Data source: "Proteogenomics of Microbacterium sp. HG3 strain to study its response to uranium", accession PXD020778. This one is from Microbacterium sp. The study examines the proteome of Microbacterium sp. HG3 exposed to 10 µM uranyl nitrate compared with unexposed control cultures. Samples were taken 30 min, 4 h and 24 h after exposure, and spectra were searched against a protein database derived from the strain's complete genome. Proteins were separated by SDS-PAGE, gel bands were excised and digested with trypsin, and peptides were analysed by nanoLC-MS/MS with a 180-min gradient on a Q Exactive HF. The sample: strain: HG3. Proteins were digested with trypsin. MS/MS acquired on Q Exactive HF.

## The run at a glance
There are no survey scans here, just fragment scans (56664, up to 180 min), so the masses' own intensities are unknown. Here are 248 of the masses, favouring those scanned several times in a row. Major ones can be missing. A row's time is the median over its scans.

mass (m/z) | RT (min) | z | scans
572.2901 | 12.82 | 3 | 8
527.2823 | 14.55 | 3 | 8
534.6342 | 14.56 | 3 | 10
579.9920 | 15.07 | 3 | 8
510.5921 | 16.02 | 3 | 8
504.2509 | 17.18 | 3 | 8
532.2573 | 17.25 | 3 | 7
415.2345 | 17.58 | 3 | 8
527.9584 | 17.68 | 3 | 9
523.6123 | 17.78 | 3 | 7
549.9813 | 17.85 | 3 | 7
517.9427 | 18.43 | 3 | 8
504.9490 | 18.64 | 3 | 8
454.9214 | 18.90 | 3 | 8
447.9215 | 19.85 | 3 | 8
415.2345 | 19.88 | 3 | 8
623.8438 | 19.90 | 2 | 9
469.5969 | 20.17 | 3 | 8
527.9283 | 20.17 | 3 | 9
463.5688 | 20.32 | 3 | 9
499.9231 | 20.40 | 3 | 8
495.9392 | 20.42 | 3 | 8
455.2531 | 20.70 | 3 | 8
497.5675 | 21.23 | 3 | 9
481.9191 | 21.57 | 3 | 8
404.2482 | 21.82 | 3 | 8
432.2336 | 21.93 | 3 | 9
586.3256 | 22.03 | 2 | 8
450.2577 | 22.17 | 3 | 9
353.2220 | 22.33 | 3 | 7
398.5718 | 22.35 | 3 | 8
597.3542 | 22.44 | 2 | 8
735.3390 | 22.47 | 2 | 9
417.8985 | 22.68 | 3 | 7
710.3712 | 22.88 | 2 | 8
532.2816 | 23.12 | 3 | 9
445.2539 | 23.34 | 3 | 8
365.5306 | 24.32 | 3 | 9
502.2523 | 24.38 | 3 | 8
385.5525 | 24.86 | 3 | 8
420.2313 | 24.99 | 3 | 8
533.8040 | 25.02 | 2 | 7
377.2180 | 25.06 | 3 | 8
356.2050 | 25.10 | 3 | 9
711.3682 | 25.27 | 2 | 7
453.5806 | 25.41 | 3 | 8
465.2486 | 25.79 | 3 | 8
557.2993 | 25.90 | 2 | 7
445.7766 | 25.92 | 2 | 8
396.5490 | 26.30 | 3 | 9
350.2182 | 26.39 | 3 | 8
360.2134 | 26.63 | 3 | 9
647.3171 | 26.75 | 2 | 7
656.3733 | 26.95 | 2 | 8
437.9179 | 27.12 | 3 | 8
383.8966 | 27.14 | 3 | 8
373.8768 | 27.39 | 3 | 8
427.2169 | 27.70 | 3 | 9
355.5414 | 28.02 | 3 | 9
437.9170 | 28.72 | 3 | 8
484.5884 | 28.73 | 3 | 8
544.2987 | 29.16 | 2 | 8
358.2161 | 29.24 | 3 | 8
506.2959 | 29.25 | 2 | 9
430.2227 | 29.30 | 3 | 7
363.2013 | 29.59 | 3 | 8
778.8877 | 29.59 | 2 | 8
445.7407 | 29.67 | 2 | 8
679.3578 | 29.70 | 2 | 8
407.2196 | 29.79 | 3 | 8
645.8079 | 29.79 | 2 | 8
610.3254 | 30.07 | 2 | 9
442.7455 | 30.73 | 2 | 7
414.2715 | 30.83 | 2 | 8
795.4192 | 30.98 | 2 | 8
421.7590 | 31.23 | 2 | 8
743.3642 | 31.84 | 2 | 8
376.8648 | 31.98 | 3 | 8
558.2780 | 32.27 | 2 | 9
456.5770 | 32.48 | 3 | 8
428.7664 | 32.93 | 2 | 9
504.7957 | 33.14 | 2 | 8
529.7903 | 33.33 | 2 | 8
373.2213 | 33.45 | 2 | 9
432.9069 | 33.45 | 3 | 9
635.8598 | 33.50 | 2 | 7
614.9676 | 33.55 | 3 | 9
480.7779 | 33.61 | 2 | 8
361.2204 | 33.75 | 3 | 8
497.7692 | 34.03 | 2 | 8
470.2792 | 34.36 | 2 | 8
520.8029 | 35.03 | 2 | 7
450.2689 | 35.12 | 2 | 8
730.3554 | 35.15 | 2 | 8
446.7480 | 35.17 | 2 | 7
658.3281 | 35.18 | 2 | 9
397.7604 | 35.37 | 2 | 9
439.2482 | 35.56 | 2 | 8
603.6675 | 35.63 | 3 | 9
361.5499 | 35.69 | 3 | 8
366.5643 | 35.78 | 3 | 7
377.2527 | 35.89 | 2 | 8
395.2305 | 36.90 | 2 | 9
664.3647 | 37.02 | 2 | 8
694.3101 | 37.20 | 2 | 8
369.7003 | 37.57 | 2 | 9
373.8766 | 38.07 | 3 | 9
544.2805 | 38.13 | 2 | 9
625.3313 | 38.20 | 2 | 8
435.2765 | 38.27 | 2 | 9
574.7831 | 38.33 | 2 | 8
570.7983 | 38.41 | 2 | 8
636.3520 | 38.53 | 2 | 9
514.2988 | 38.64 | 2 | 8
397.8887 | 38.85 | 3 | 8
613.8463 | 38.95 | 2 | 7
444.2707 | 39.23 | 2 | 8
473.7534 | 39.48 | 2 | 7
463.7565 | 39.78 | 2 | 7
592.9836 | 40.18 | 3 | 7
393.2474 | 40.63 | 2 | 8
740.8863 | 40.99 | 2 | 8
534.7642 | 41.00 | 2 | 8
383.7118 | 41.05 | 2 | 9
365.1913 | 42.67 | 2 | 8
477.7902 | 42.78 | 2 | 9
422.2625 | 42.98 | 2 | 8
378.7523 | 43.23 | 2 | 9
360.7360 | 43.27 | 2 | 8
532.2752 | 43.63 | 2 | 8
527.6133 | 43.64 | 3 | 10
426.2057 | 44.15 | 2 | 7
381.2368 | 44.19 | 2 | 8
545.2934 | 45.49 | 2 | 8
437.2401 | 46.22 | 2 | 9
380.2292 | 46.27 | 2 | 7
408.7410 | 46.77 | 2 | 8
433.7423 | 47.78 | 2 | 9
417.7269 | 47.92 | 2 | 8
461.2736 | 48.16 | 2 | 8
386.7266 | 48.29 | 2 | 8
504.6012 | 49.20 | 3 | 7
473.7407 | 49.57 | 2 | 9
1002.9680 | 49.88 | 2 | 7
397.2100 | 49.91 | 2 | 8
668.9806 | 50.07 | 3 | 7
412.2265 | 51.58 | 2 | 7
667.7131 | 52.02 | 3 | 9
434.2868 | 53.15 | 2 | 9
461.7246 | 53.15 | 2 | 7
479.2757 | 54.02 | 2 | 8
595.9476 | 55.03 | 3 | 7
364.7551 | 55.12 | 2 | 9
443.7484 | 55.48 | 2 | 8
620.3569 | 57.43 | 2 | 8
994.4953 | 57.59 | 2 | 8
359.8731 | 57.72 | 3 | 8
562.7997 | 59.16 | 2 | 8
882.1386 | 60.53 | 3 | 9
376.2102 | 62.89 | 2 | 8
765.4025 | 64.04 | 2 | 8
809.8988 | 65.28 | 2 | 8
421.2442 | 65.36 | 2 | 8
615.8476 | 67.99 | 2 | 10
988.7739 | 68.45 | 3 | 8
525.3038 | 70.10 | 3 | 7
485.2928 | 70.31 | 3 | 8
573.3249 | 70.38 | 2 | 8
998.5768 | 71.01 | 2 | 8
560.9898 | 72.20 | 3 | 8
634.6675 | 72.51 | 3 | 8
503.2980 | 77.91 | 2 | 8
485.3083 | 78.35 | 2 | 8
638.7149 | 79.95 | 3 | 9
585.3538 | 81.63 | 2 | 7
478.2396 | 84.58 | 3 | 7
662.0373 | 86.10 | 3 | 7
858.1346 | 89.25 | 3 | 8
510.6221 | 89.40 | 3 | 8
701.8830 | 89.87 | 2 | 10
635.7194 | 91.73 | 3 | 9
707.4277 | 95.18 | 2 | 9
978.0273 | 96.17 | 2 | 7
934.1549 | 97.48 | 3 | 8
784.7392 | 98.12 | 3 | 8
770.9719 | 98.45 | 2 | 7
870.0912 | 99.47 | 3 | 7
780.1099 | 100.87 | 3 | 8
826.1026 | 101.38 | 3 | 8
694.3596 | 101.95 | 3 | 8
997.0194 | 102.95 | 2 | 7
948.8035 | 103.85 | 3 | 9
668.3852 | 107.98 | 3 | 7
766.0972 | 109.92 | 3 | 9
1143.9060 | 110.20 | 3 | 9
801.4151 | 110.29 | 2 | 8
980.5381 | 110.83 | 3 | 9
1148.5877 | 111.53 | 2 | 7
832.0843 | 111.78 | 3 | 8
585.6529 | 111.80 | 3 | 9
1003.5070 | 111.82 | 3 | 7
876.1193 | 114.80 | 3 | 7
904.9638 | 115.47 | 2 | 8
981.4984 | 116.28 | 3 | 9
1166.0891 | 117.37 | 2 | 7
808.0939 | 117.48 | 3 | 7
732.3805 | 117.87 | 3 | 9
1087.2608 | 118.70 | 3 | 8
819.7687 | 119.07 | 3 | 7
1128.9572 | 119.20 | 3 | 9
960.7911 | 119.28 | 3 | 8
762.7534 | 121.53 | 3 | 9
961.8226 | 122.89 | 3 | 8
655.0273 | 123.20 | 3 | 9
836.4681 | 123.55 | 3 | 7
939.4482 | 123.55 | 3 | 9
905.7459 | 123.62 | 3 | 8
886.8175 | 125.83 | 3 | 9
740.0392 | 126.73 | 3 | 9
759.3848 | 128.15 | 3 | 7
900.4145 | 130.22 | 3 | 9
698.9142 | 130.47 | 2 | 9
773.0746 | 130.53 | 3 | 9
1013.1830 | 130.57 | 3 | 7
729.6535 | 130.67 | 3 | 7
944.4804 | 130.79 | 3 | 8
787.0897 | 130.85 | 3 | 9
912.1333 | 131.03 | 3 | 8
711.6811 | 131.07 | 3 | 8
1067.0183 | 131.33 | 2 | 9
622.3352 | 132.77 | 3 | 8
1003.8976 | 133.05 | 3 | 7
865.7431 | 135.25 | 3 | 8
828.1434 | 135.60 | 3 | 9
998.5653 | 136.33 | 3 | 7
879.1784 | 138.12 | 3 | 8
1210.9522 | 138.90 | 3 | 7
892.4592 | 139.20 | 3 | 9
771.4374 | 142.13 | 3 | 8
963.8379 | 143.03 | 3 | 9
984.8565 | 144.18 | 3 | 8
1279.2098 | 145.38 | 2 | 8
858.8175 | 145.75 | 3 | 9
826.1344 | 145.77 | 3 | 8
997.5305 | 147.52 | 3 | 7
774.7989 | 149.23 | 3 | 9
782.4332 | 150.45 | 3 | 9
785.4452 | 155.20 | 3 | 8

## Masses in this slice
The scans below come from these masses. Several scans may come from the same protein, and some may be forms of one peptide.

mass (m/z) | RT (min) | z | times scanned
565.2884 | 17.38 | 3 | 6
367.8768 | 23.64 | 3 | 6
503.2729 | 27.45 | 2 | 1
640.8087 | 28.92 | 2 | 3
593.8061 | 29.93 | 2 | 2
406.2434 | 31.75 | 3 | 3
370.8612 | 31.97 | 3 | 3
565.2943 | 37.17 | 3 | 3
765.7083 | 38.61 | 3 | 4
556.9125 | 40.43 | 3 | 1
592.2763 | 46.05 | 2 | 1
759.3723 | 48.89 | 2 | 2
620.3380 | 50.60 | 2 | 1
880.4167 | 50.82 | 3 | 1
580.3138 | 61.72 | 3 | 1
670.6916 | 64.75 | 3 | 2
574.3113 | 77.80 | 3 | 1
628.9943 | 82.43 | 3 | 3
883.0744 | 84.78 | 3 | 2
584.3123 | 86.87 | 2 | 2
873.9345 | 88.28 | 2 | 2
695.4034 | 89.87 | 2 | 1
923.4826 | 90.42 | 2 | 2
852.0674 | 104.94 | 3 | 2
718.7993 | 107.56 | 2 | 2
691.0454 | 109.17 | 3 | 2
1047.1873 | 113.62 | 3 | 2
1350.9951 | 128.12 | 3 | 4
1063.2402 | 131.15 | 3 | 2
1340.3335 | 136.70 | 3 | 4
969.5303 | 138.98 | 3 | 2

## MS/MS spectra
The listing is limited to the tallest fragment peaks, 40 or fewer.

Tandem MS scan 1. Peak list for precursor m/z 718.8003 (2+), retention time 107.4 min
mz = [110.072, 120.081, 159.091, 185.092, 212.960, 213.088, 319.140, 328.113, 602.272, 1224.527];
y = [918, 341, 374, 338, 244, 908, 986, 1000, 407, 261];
Fragment matches: {"imm. H": 110.072, "imm. F": 120.081, "imm. W": 159.091, "a2": 185.092, "b2": 213.088, "y2": 319.140, "b3": 328.113, "y4": 602.272, "y9": 1224.527}
Putative peptide: DPDWSSFPWHY
Probability: 90%
Alternative assignments: none in contention

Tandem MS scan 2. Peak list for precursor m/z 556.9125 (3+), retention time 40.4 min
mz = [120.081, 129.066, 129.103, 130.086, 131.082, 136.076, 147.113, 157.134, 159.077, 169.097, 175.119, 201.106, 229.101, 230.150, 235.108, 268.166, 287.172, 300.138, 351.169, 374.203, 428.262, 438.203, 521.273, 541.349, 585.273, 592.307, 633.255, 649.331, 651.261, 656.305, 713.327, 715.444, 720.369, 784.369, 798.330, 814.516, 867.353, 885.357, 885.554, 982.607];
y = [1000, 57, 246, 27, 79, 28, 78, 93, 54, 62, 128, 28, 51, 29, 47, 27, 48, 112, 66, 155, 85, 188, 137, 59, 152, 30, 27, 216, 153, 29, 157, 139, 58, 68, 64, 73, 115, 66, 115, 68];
Fragment matches: {"imm. F": 120.081, "int AG": 129.066, "y1-H2O": 129.103, "y1-NH3": 130.086, "int SA-CO": 131.082, "imm. Y": 136.076, "y1": 147.113, "int SA": 159.077, "y2-CH4SO": 230.150, "int FS": 235.108, "y3-CH4SO": 287.172, "y3": 351.169, "y4-CH4SO": 374.203, "y4": 438.203, "y5-CH4SO": 521.273, "y5": 585.273, "y6-CH4SO": 592.307, "b5-H2O": 633.255, "y7-CH4SO": 649.331, "b5": 651.261, "y6": 656.305, "y7": 713.327, "y8-CH4SO": 720.369, "y8": 784.369, "b6": 798.330, "b7-H2O": 867.353, "b7": 885.357}
Putative peptide: KYEDDFSAGAFSGM(+15.99)K
Probability: 99%
Alternative assignments: none in contention
Likely co-fragmented peptide: MPAVAELVKR (2+, m/z 557.33): y1 175.119, b2 229.101, b3 300.138, y6 715.444, y7 814.516, y8 885.554, y9 982.607

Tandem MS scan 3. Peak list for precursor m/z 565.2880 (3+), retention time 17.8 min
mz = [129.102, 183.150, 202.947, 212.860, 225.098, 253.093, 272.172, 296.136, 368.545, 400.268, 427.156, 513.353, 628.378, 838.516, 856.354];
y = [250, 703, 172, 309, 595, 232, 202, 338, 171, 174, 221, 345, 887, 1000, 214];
Fragment matches: {"int SH": 225.098, "int HD": 253.093, "y2": 272.172, "y3": 400.268, "b4": 427.156, "y4": 513.353, "y5": 628.378, "y7": 838.516, "b9": 856.354}
Putative peptide: SSHDPSSSAPIDIKPR
Probability: 90%
Alternative assignments: none in contention

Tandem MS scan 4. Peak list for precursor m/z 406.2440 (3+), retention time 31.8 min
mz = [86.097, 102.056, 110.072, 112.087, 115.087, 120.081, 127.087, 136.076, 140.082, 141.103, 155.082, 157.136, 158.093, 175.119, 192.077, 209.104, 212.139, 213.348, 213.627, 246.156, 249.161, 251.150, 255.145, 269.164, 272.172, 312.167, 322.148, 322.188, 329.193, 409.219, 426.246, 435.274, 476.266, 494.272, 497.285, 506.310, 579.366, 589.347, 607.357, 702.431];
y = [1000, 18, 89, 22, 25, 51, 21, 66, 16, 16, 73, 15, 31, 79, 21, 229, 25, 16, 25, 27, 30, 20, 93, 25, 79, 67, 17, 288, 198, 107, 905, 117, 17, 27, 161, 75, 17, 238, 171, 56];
Fragment matches: {"imm. L/I": 86.097, "imm. H": 110.072, "imm. R-NH3": 112.087, "int PG-CO": 127.087, "int PG": 155.082, "y1-NH3": 158.093, "y1": 175.119, "b2": 209.104, "y4(2+)": 213.627, "int HL": 251.150, "y2-NH3": 255.145, "y2": 272.172, "y3-NH3": 312.167, "b3": 322.188, "y3": 329.193, "y4-NH3": 409.219, "y4": 426.246, "b4": 435.274, "y5": 497.285, "b5": 506.310, "a6": 579.366, "b6-H2O": 589.347, "b6": 607.357, "b7-H2O": 702.431}
Putative peptide: AHLIATIAPGPR
Probability: 99%
Alternative assignments: none in contention

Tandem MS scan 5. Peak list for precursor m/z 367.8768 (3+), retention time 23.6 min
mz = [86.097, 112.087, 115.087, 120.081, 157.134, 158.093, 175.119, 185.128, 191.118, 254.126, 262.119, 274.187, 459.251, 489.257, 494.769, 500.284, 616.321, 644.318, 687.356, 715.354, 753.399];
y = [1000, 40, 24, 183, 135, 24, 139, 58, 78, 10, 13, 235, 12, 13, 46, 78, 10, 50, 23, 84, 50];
Fragment matches: {"imm. L/I": 86.097, "imm. R-NH3": 112.087, "imm. F": 120.081, "a2": 157.134, "y1-NH3": 158.093, "y1": 175.119, "b2": 185.128, "int FN": 262.119, "y2": 274.187, "y7(2+)": 459.251, "int AFNR": 489.257, "y8(2+)": 494.769, "y4": 500.284, "y6-NH3": 753.399}
Putative peptide: IAFNRPEVR
Probability: 99%
Alternative assignments: none in contention

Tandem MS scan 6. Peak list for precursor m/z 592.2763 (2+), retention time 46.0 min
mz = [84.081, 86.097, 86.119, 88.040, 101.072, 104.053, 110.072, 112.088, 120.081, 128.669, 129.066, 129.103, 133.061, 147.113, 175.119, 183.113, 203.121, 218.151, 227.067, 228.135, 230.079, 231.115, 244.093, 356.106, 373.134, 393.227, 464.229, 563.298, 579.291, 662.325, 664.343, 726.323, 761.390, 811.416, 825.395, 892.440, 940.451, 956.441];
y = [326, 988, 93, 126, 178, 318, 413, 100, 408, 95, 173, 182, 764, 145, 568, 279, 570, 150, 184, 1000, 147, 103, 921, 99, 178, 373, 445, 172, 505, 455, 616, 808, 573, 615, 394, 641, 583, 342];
Fragment matches: {"a1": 88.040, "imm. Q": 101.072, "imm. M": 104.053, "imm. R-NH3": 112.088, "imm. F": 120.081, "y1": 175.119, "b2-NH3": 227.067, "b2": 244.093, "b3-NH3": 356.106, "b3": 373.134, "y4": 464.229, "y5": 563.298, "y6": 664.343, "y7": 811.416, "y8": 940.451}
Putative peptide: DQEFTVGTMR
Probability: 99%
Alternative assignments: none in contention

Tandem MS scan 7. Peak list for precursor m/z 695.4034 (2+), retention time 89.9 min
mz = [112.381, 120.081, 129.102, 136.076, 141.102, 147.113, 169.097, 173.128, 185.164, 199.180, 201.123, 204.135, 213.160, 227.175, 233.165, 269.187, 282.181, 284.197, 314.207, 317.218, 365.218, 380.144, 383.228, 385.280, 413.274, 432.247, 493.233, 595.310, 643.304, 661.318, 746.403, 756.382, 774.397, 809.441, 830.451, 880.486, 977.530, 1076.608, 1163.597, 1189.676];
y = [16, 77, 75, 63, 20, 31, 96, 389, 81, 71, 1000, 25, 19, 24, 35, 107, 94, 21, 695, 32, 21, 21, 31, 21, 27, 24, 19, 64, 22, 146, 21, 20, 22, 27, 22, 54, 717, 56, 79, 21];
Fragment matches: {"y1-H2O": 129.102, "imm. Y": 136.076, "int PA-CO": 141.102, "y1": 147.113, "int PA": 169.097, "a2": 173.128, "int LV-CO": 185.164, "int LL-CO": 199.180, "b2": 201.123, "y2": 204.135, "int LV": 213.160, "int LL": 227.175, "int PAL": 282.181, "b3": 314.207, "y3": 317.218, "int TYD": 380.144, "int PALT": 383.228, "a4": 385.280, "b4": 413.274, "y4": 432.247, "int LTYD": 493.233, "y5": 595.310, "int PALTYD": 661.318, "y7": 809.441, "y8": 880.486, "y9": 977.530, "y10": 1076.608, "y11": 1189.676}
Putative peptide: SLLVPALTYDIGK
Probability: 99%
Alternative assignments: none in contention

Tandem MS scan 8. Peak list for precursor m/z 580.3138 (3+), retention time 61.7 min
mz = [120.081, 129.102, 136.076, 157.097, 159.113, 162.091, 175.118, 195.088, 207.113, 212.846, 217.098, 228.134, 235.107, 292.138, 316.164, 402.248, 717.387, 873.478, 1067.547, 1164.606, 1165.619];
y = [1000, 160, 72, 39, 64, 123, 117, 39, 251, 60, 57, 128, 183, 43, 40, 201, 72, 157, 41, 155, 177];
Fragment matches: {"imm. F": 120.081, "int VG-CO": 129.102, "int VG": 157.097, "y1": 175.118, "int GH": 195.088, "a2": 207.113, "b2-H2O": 217.098, "int VGA": 228.134, "b2": 235.107, "int PGH": 292.138, "b3-H2O": 316.164, "y4": 402.248, "y7": 717.387, "y9": 873.478, "y11": 1067.547, "y12": 1164.606, "y12+i": 1165.619}
Putative peptide: FSVGALPGHGVSIDGVAR
Probability: 90%
Alternative assignments: none in contention

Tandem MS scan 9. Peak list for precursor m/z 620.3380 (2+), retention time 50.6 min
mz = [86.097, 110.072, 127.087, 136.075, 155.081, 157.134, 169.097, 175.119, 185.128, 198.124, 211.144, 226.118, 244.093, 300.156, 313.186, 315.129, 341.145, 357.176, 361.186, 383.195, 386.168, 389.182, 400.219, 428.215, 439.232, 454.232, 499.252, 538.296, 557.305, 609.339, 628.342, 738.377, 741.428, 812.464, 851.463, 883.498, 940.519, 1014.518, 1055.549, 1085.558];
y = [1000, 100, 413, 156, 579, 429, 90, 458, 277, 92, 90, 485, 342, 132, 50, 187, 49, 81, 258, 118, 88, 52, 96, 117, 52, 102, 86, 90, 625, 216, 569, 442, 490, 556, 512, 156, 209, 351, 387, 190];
Fragment matches: {"imm. L/I": 86.097, "a2": 157.134, "int AP": 169.097, "y1": 175.119, "b2": 185.128, "int PL": 211.144, "int ADG": 244.093, "b3": 300.156, "int GAAL": 313.186, "int ADGA": 315.129, "b4": 357.176, "int PLGD": 383.195, "a5": 400.219, "b5": 428.215, "b6": 499.252, "y5": 557.305, "y6": 628.342, "y7": 741.428, "y8": 812.464, "y9": 883.498, "y10": 940.519, "y11": 1055.549}
Putative peptide: LADGAALAPLGDR
Probability: 99%
Alternative assignments: none in contention

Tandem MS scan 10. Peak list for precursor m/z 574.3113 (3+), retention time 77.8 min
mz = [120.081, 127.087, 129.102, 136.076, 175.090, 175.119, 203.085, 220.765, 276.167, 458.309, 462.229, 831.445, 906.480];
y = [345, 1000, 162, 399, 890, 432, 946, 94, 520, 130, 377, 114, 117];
Fragment matches: {"imm. F": 120.081, "imm. Y": 136.076, "a2": 175.090, "y1": 175.119, "b2": 203.085, "y2": 276.167, "y4": 462.229}
Putative peptide: AMLPFRVPAYIGETR
Probability: 90%
Alternative assignments: none in contention

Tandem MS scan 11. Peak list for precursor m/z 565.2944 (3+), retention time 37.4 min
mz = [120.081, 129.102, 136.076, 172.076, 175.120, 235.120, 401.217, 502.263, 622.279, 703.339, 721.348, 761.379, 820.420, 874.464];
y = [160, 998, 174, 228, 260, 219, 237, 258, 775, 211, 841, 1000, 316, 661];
Fragment matches: {"y1": 175.120, "b2": 235.120, "y3": 401.217, "y4": 502.263, "b6": 622.279, "b7-H2O": 703.339, "b7": 721.348, "y7": 761.379, "b8": 820.420, "y8": 874.464}
Putative peptide: HPAGMQVVLGTTTPER
Probability: 99%
Alternative assignments: none in contention

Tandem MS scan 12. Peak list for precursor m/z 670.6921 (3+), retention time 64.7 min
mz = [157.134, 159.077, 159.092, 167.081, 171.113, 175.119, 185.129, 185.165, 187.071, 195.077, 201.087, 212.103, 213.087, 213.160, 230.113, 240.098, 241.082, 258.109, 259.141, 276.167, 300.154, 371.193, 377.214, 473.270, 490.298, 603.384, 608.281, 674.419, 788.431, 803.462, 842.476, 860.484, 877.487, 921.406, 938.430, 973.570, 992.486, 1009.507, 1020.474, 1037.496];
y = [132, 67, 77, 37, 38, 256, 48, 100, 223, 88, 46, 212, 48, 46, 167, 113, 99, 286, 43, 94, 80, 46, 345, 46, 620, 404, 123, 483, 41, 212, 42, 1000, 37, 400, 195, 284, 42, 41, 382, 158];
Fragment matches: {"int AI-CO": 157.134, "int EG-CO": 159.077, "int LG": 171.113, "y1": 175.119, "int AI": 185.129, "int VL-CO": 185.165, "int EG": 187.071, "int EA": 201.087, "int GGP": 212.103, "int VL": 213.160, "a2": 230.113, "b2-H2O": 240.098, "b2-NH3": 241.082, "b2": 258.109, "y2-NH3": 259.141, "y2": 276.167, "int LGE": 300.154, "int LGEA": 371.193, "y3": 377.214, "y4-NH3": 473.270, "y4": 490.298, "y5": 603.384, "b6-NH3": 608.281, "y6": 674.419, "y7": 803.462, "y8-H2O": 842.476, "y8": 860.484, "b9-NH3": 921.406, "b9": 938.430, "y9": 973.570, "a10": 1009.507, "b10-NH3": 1020.474, "b10": 1037.496}
Putative peptide: QEGGPRPSEVLGEAILTTR
Probability: 99%
Alternative assignments: none in contention

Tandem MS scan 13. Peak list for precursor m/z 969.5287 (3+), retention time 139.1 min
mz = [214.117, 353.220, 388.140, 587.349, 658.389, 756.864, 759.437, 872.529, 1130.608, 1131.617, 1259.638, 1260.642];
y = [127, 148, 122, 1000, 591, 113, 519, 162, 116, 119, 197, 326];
Fragment matches: {"b3": 214.117, "int PLAA": 353.220, "y5": 587.349, "y6": 658.389, "y7": 759.437, "y8": 872.529, "y10": 1130.608, "y10+i": 1131.617, "y11": 1259.638}
Putative peptide: AAAEVTGTPIPLAAIATVEEELTAPTITR
Probability: 90%
Alternative assignments: none in contention

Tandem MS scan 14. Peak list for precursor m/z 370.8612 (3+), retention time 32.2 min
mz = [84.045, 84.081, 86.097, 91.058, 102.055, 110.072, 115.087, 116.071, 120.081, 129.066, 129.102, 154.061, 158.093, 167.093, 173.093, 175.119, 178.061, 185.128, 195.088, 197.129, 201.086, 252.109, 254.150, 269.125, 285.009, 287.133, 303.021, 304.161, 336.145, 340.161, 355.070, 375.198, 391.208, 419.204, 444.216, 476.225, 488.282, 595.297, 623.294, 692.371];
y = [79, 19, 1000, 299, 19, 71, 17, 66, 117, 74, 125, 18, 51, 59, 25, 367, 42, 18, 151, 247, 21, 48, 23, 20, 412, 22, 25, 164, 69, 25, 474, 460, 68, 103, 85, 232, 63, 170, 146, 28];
Fragment matches: no assignments
Putative peptide: unassigned

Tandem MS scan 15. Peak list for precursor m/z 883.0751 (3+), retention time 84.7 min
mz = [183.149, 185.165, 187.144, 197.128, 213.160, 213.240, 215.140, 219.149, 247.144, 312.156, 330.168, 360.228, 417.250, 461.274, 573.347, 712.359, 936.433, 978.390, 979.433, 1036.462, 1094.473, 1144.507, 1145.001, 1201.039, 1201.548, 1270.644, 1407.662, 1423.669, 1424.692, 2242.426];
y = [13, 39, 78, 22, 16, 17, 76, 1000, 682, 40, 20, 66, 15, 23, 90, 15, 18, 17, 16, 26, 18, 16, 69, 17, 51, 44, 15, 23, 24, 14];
Fragment matches: {"int VL-CO": 185.165, "int LT-CO": 187.144, "int LT-H2O": 197.128, "int VL": 213.160, "int LT": 215.140, "a2": 219.149, "b2": 247.144, "int LTD-H2O": 312.156, "int LTD": 330.168, "b3": 360.228, "y3": 417.250, "b4": 461.274, "y4": 573.347, "y11(2+)": 712.359, "y17(2+)": 1036.462, "y19(2+)": 1144.507, "y20(2+)": 1201.039}
Putative peptide: FVLTDSNC(+57.02)ATDWESVYADRLER
Probability: 90%
Alternative assignments: none in contention

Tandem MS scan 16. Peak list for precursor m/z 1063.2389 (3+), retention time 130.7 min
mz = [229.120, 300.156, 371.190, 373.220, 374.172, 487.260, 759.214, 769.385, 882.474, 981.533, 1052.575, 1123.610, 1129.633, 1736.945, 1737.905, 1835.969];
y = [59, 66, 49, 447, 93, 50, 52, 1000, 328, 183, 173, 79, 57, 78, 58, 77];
Fragment matches: {"int VE": 229.120, "int VEA": 300.156, "int VEAA": 371.190, "y3": 373.220, "int PFE": 374.172, "y7": 769.385, "y8": 882.474, "y9": 981.533, "y10": 1052.575, "y11": 1123.610, "b16": 1835.969}
Putative peptide: ISPFELESVLLEHELVVEAAVIPSPDPTR with an M+1 precursor
Probability: 85%
Alternative assignments: none in contention

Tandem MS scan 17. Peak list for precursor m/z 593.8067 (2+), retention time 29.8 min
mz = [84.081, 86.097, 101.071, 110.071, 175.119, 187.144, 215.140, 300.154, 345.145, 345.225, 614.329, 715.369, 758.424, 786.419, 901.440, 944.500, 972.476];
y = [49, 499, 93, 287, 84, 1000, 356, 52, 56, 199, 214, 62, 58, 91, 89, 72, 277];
Fragment matches: {"imm. L/I": 86.097, "y1": 175.119, "a2": 187.144, "b2": 215.140, "int IAD": 300.154, "y3": 345.225, "y6": 614.329, "y7": 715.369, "y8": 786.419, "y9": 901.440, "y10": 972.476}
Putative peptide: TIADATPGDGIR
Probability: 99%
Alternative assignments: none in contention

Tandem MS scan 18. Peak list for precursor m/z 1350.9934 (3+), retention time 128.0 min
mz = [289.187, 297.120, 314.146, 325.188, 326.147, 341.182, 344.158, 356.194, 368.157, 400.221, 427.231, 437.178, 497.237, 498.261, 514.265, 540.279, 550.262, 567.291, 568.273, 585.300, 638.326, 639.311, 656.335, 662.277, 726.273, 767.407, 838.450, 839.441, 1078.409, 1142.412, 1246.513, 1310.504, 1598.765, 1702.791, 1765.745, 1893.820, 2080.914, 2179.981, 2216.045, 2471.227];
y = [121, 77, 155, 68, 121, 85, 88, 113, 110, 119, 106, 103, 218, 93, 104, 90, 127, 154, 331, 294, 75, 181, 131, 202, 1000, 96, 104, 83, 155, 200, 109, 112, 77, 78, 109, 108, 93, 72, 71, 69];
Fragment matches: {"int QNA": 314.146, "int DKP": 341.182, "int NAAS": 344.158, "int LQN": 356.194, "b4": 400.221, "int ALQN": 427.231, "b5-NH3": 497.237, "b5": 514.265, "b6-H2O": 567.291, "b6-NH3": 568.273, "b6": 585.300, "b7-H2O": 638.326, "b7-NH3": 639.311, "b7": 656.335, "y7-CH4SO": 662.277, "y7": 726.273, "b9-H2O": 838.450, "b9-NH3": 839.441, "y11-CH4SO": 1078.409, "y11": 1142.412, "y13-CH4SO": 1246.513, "y13": 1310.504, "y17": 1765.745, "y18": 1893.820}
Putative peptide: SALQNAASIAALFLTTEAVVADKPEKTPAPM(+15.99)GDPSGGM(+15.99)DF
Probability: 60%
Alternative assignments: none in contention

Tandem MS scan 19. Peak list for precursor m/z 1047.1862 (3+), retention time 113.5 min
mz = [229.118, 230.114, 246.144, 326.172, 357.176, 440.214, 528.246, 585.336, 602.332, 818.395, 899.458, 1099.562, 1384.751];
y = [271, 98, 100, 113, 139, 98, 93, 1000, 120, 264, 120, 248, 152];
Fragment matches: {"b2": 229.118, "int QT": 230.114, "b3": 357.176, "b4-H2O": 440.214, "y5": 585.336, "y8": 899.458}
Putative peptide: DLQTSYDAYFSVVDLHAITVAQDPAELR with an M+2 precursor
Probability: 60%
Alternative assignments: none in contention

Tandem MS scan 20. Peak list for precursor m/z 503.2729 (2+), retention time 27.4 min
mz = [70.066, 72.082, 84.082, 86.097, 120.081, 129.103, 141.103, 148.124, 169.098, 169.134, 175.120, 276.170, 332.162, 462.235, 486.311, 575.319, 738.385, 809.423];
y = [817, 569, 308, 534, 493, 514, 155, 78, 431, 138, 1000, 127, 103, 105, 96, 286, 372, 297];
Against scan 10, this peptide measures about 715.38 Da lighter. Recurring here: scan 10's y1, y2 and y4.
Fragment matches: {"imm. P": 70.066, "imm. V": 72.082, "imm. L/I": 86.097, "int PA-CO": 141.103, "int PA": 169.098, "a2": 169.134, "y1": 175.120, "y2": 276.170, "int PAY": 332.162, "y4": 462.235, "y5": 575.319, "y6": 738.385, "y7": 809.423}
Putative peptide: VPAYIGETR
Probability: 99%
Alternative assignments: none in contention

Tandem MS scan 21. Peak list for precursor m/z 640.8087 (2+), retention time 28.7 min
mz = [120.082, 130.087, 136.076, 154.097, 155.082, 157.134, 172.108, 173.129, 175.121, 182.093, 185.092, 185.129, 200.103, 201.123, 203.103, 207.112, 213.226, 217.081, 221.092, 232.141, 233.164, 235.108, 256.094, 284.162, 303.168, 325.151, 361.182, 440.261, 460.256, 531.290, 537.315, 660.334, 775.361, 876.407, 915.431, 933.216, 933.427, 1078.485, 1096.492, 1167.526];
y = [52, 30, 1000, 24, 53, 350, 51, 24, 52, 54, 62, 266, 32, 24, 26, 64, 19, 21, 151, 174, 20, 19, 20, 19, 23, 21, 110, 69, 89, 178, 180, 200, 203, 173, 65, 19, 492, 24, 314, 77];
Fragment matches: {"imm. Y": 136.076, "a2": 157.134, "y1": 175.121, "b2": 185.129, "int AY-CO": 207.112, "int TD": 217.081, "int YG": 221.092, "y2": 232.141, "int AY": 235.108, "y3": 361.182, "y4": 460.256, "y5": 531.290, "y6": 660.334, "y7": 775.361, "y8": 876.407, "y9-H2O": 915.431, "y9": 933.427, "y10-H2O": 1078.485, "y10": 1096.492, "y11": 1167.526}
Putative peptide: LAYGTDEAVEGR
Probability: 99%
Alternative assignments: none in contention

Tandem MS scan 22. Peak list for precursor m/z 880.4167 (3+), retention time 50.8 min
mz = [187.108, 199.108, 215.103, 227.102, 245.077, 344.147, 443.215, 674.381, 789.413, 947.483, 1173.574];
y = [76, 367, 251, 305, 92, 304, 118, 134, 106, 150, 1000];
Fragment matches: {"a2": 187.108, "int PE-CO": 199.108, "b2": 215.103, "int PE": 227.102, "int DE": 245.077, "b3": 344.147, "b4": 443.215, "y6": 674.381, "y7": 789.413, "y9": 947.483, "y11": 1173.574}
Putative peptide: VDEVSSNEQTTYLPESADATQVQK
Probability: 90%
Alternative assignments: none in contention

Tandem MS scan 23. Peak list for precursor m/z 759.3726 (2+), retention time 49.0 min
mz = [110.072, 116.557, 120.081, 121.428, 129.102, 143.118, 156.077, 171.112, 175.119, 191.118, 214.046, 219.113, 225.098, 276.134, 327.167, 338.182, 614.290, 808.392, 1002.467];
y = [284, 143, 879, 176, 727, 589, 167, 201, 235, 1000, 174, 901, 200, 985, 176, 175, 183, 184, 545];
Fragment matches: no assignments
Putative peptide: no confident match

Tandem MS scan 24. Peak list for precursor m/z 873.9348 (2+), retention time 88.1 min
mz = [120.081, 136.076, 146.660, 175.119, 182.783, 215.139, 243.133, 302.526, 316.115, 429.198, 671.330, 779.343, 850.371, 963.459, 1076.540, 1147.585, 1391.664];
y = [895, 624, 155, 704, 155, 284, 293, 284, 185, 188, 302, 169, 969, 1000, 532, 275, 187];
Fragment matches: {"y1": 175.119, "a2": 215.139, "b2": 243.133, "int DEA": 316.115, "int IDEA": 429.198, "b6": 671.330, "y7": 779.343, "y8": 850.371, "y9": 963.459, "y10": 1076.540, "y11": 1147.585, "y13": 1391.664}
Putative peptide: EIIDEAIIASDEMAAR
Probability: 99%
Alternative assignments: none in contention

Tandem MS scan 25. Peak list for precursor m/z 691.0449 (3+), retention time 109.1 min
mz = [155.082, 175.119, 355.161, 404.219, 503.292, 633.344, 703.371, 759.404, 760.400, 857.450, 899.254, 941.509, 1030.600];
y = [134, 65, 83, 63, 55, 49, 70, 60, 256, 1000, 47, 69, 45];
Fragment matches: {"int PG": 155.082, "y1": 175.119, "int PGAE": 355.161, "y4": 404.219, "y5": 503.292, "y7": 703.371, "b8": 759.404, "y8": 760.400, "y9": 857.450, "b10-H2O": 941.509}
Putative peptide: SPFTLAAAVTAALPGAEVTGAR
Probability: 90%
Alternative assignments: none in contention

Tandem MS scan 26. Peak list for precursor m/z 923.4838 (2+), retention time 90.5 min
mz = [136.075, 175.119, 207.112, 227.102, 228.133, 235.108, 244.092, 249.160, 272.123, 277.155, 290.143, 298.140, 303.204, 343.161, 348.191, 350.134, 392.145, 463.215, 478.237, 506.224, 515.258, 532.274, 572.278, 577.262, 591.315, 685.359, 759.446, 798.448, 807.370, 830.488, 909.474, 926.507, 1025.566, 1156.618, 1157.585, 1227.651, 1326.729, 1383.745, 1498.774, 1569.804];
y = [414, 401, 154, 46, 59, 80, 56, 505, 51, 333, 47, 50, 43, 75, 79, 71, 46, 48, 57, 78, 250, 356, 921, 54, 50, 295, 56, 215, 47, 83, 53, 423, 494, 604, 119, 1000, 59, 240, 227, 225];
Fragment matches: {"imm. Y": 136.075, "y1": 175.119, "int YA-CO": 207.112, "int VQ": 228.133, "int YA": 235.108, "int QD": 244.092, "a2": 249.160, "int DGV": 272.123, "b2": 277.155, "y2": 290.143, "int ADGV": 343.161, "b3": 348.191, "int YAD": 350.134, "b4": 463.215, "y4": 515.258, "y5": 572.278, "y6": 685.359, "y7": 798.448, "y8-NH3": 909.474, "y8": 926.507, "y9": 1025.566, "y10": 1156.618, "y11": 1227.651, "y12": 1326.729, "y13": 1383.745, "y14": 1498.774, "y15": 1569.804}
Putative peptide: IYADGVAMVQLLGPQDR
Probability: 99%
Alternative assignments: none in contention

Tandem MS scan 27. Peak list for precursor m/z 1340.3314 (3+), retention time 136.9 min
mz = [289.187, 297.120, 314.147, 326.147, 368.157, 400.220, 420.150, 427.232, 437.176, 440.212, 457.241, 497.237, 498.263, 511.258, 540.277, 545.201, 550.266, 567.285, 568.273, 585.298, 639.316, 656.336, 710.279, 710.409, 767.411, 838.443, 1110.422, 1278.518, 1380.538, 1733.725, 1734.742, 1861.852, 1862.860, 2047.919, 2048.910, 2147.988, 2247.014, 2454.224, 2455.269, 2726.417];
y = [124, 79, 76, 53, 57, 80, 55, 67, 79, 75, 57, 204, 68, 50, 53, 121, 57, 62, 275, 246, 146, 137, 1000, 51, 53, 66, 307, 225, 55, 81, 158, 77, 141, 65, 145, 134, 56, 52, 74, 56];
Fragment matches: {"int QNA": 314.147, "b4": 400.220, "int ALQN": 427.232, "b5-NH3": 497.237, "int PSGGMD": 545.201, "b6-H2O": 567.285, "b6-NH3": 568.273, "b6": 585.298, "b7-NH3": 639.316, "b7": 656.336, "y7": 710.279, "b9-H2O": 838.443, "y11": 1110.422, "y13": 1278.518, "y17": 1733.725, "y17+i": 1734.742, "y18": 1861.852, "y18+i": 1862.860, "y20": 2047.919, "y20+i": 2048.910}
Putative peptide: SALQNAASIAALFLTTEAVVADKPEKTPAPMGDPSGGMDF
Probability: 60%
Alternative assignments: none in contention

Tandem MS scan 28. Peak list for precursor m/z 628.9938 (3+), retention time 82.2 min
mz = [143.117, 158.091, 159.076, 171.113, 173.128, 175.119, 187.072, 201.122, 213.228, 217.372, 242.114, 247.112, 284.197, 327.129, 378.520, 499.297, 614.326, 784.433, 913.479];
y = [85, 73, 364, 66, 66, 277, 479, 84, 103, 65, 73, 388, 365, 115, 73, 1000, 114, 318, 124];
Fragment matches: {"int GI-CO": 143.117, "y1-NH3": 158.091, "a2": 159.076, "int GI": 171.113, "int VT-CO": 173.128, "y1": 175.119, "b2": 187.072, "int VT": 201.122, "b4-H2O": 327.129, "y5": 499.297, "y6": 614.326, "y8": 784.433, "y9": 913.479}
Putative peptide: DAASVGVTASLEGIDPAGVR
Probability: 90%
Alternative assignments: none in contention

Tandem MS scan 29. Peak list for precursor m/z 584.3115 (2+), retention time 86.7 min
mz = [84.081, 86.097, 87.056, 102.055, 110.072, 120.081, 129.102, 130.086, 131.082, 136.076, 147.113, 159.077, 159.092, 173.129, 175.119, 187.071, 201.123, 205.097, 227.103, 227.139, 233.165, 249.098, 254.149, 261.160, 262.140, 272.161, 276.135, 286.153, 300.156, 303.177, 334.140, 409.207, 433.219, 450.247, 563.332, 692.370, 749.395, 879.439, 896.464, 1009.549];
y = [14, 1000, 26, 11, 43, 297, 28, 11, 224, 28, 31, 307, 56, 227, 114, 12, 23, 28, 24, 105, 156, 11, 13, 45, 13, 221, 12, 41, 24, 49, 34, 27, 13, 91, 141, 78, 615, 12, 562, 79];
Fragment matches: {"imm. L/I": 86.097, "imm. E": 102.055, "imm. F": 120.081, "a2": 131.082, "b2": 159.077, "y1": 175.119, "int GE": 187.071, "int FG": 205.097, "int LF-CO": 233.165, "b3-H2O": 254.149, "int LF": 261.160, "b3": 272.161, "int FQ": 276.135, "y2-NH3": 286.153, "int GEL": 300.156, "y2": 303.177, "int FGE": 334.140, "y3-NH3": 433.219, "y3": 450.247, "y4": 563.332, "y5": 692.370, "y6": 749.395, "y7-NH3": 879.439, "y7": 896.464, "y8": 1009.549}
Putative peptide: SALFGELFQR
Probability: 99%
Alternative assignments: none in contention

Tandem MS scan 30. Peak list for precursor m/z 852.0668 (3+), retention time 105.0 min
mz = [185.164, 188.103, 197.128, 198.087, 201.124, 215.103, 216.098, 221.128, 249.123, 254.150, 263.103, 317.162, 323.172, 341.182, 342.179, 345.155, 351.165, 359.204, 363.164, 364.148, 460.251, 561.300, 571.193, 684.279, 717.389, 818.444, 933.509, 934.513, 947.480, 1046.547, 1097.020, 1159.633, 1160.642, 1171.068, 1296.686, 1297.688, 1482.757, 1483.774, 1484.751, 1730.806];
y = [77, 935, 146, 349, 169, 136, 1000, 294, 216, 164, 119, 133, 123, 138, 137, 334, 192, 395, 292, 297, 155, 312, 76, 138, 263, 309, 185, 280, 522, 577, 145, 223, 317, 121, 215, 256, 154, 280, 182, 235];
Fragment matches: {"a2": 188.103, "b2-H2O": 198.087, "int VT": 201.124, "b2": 216.098, "int TF-CO": 221.128, "int TF": 249.123, "int DF": 263.103, "y3-NH3": 342.179, "b3-H2O": 345.155, "y3": 359.204, "b3": 363.164, "int FTD": 364.148, "y4": 460.251, "y5": 561.300, "y7": 717.389, "y8": 818.444, "y9": 947.480, "y10": 1046.547, "y11": 1159.633, "y11+i": 1160.642, "y12": 1296.686, "y12+i": 1297.688, "y14": 1482.757}
Putative peptide: NTFTDFVSC(+57.02)GEHLVETGVTTPSR
Probability: 99%
Alternative assignments: none in contention

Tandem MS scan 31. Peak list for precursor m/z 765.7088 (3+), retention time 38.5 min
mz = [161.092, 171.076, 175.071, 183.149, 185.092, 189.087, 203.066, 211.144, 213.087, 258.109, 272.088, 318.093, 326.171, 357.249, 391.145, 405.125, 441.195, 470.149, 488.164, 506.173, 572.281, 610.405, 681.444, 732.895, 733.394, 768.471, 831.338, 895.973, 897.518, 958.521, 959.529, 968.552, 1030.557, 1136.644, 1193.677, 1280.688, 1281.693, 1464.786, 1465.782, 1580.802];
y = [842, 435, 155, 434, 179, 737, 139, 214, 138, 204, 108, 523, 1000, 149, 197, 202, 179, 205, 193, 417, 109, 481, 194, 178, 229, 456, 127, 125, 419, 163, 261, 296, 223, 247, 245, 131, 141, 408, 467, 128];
Fragment matches: no assignments
Putative peptide: not identified

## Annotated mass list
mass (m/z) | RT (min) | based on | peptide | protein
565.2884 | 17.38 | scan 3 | SSHDPSSSAPIDIKPR | -
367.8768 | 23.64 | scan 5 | IAFNRPEVR | 1,4-dihydroxy-2-naphthoyl-CoA synthase (A0ACD4B834)
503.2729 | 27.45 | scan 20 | VPAYIGETR | Aminoglycoside phosphotransferase domain-containing protein (A0A4Y4B521)
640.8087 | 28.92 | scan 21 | LAYGTDEAVEGR | 1,4-dihydroxy-2-naphthoyl-CoA synthase (A0ACD4B834)
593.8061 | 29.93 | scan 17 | TIADATPGDGIR | -
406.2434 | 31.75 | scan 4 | AHLIATIAPGPR | Uncharacterized protein (A0AAJ5VD53)
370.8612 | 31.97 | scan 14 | unassigned | -
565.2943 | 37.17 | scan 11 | HPAGMQVVLGTTTPER | -
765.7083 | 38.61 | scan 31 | unassigned | -
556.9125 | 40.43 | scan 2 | KYEDDFSAGAFSGM(+15.99)K | -
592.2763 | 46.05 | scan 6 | DQEFTVGTMR | -
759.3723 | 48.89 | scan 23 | unassigned | -
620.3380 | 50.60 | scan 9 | LADGAALAPLGDR | -
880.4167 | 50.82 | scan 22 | VDEVSSNEQTTYLPESADATQVQK | MMPL family transporter (A0AAD3X3F4)
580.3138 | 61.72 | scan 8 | FSVGALPGHGVSIDGVAR | flgK
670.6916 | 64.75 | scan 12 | QEGGPRPSEVLGEAILTTR | PhoH-like protein (A0A4Y4B337)
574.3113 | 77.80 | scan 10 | AMLPFRVPAYIGETR | Aminoglycoside phosphotransferase domain-containing protein (A0A4Y4B521)
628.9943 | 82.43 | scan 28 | DAASVGVTASLEGIDPAGVR | -
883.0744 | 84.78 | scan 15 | FVLTDSNC(+57.02)ATDWESVYADRLER | -
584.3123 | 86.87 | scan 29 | SALFGELFQR | -
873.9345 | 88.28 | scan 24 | EIIDEAIIASDEMAAR | -
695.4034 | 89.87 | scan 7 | SLLVPALTYDIGK | MMPL family transporter (A0AAD3X3F4)
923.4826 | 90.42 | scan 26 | IYADGVAMVQLLGPQDR | PhoH-like protein (A0A4Y4B337)
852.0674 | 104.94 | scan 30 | NTFTDFVSC(+57.02)GEHLVETGVTTPSR | -
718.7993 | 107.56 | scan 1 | DPDWSSFPWHY | 1,4-dihydroxy-2-naphthoyl-CoA synthase (A0ACD4B834)
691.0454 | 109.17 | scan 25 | SPFTLAAAVTAALPGAEVTGAR | Aminoglycoside phosphotransferase domain-containing protein (A0A4Y4B521)
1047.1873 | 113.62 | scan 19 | DLQTSYDAYFSVVDLHAITVAQDPAELR with an M+2 precursor (uncertain) | -
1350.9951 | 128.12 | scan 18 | SALQNAASIAALFLTTEAVVADKPEKTPAPM(+15.99)GDPSGGM(+15.99)DF (uncertain) | -
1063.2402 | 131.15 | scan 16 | ISPFELESVLLEHELVVEAAVIPSPDPTR with an M+1 precursor | -
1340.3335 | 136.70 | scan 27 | SALQNAASIAALFLTTEAVVADKPEKTPAPMGDPSGGMDF (uncertain) | -
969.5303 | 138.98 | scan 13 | AAAEVTGTPIPLAAIATVEEELTAPTITR | -

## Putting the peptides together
- Scans 1, 5 and 21: 3 peptides of 1,4-dihydroxy-2-naphthoyl-CoA synthase (NMQ05_03820, A0ACD4B834, Microbacterium maritypicum). These scans cover residues 40-48, 277-288 and 296-306 of its 306 residues.
- Scans 7 and 22: 2 peptides of MMPL family transporter (F6W70_04080, A0AAD3X3F4, Microbacterium maritypicum). These scans cover residues 48-71 and 702-714 of its 728 residues.
- Scans 10, 20 and 25: 3 peptides of Aminoglycoside phosphotransferase domain-containing protein (MLI01_17330, A0A4Y4B521, Microbacterium maritypicum). These scans cover residues 28-49 and 102-116 of its 477 residues.
- Scans 12 and 26: 2 peptides of PhoH-like protein (F6W70_09560, A0A4Y4B337, Microbacterium maritypicum). These scans cover residues 23-39 and 103-121 of its 370 residues.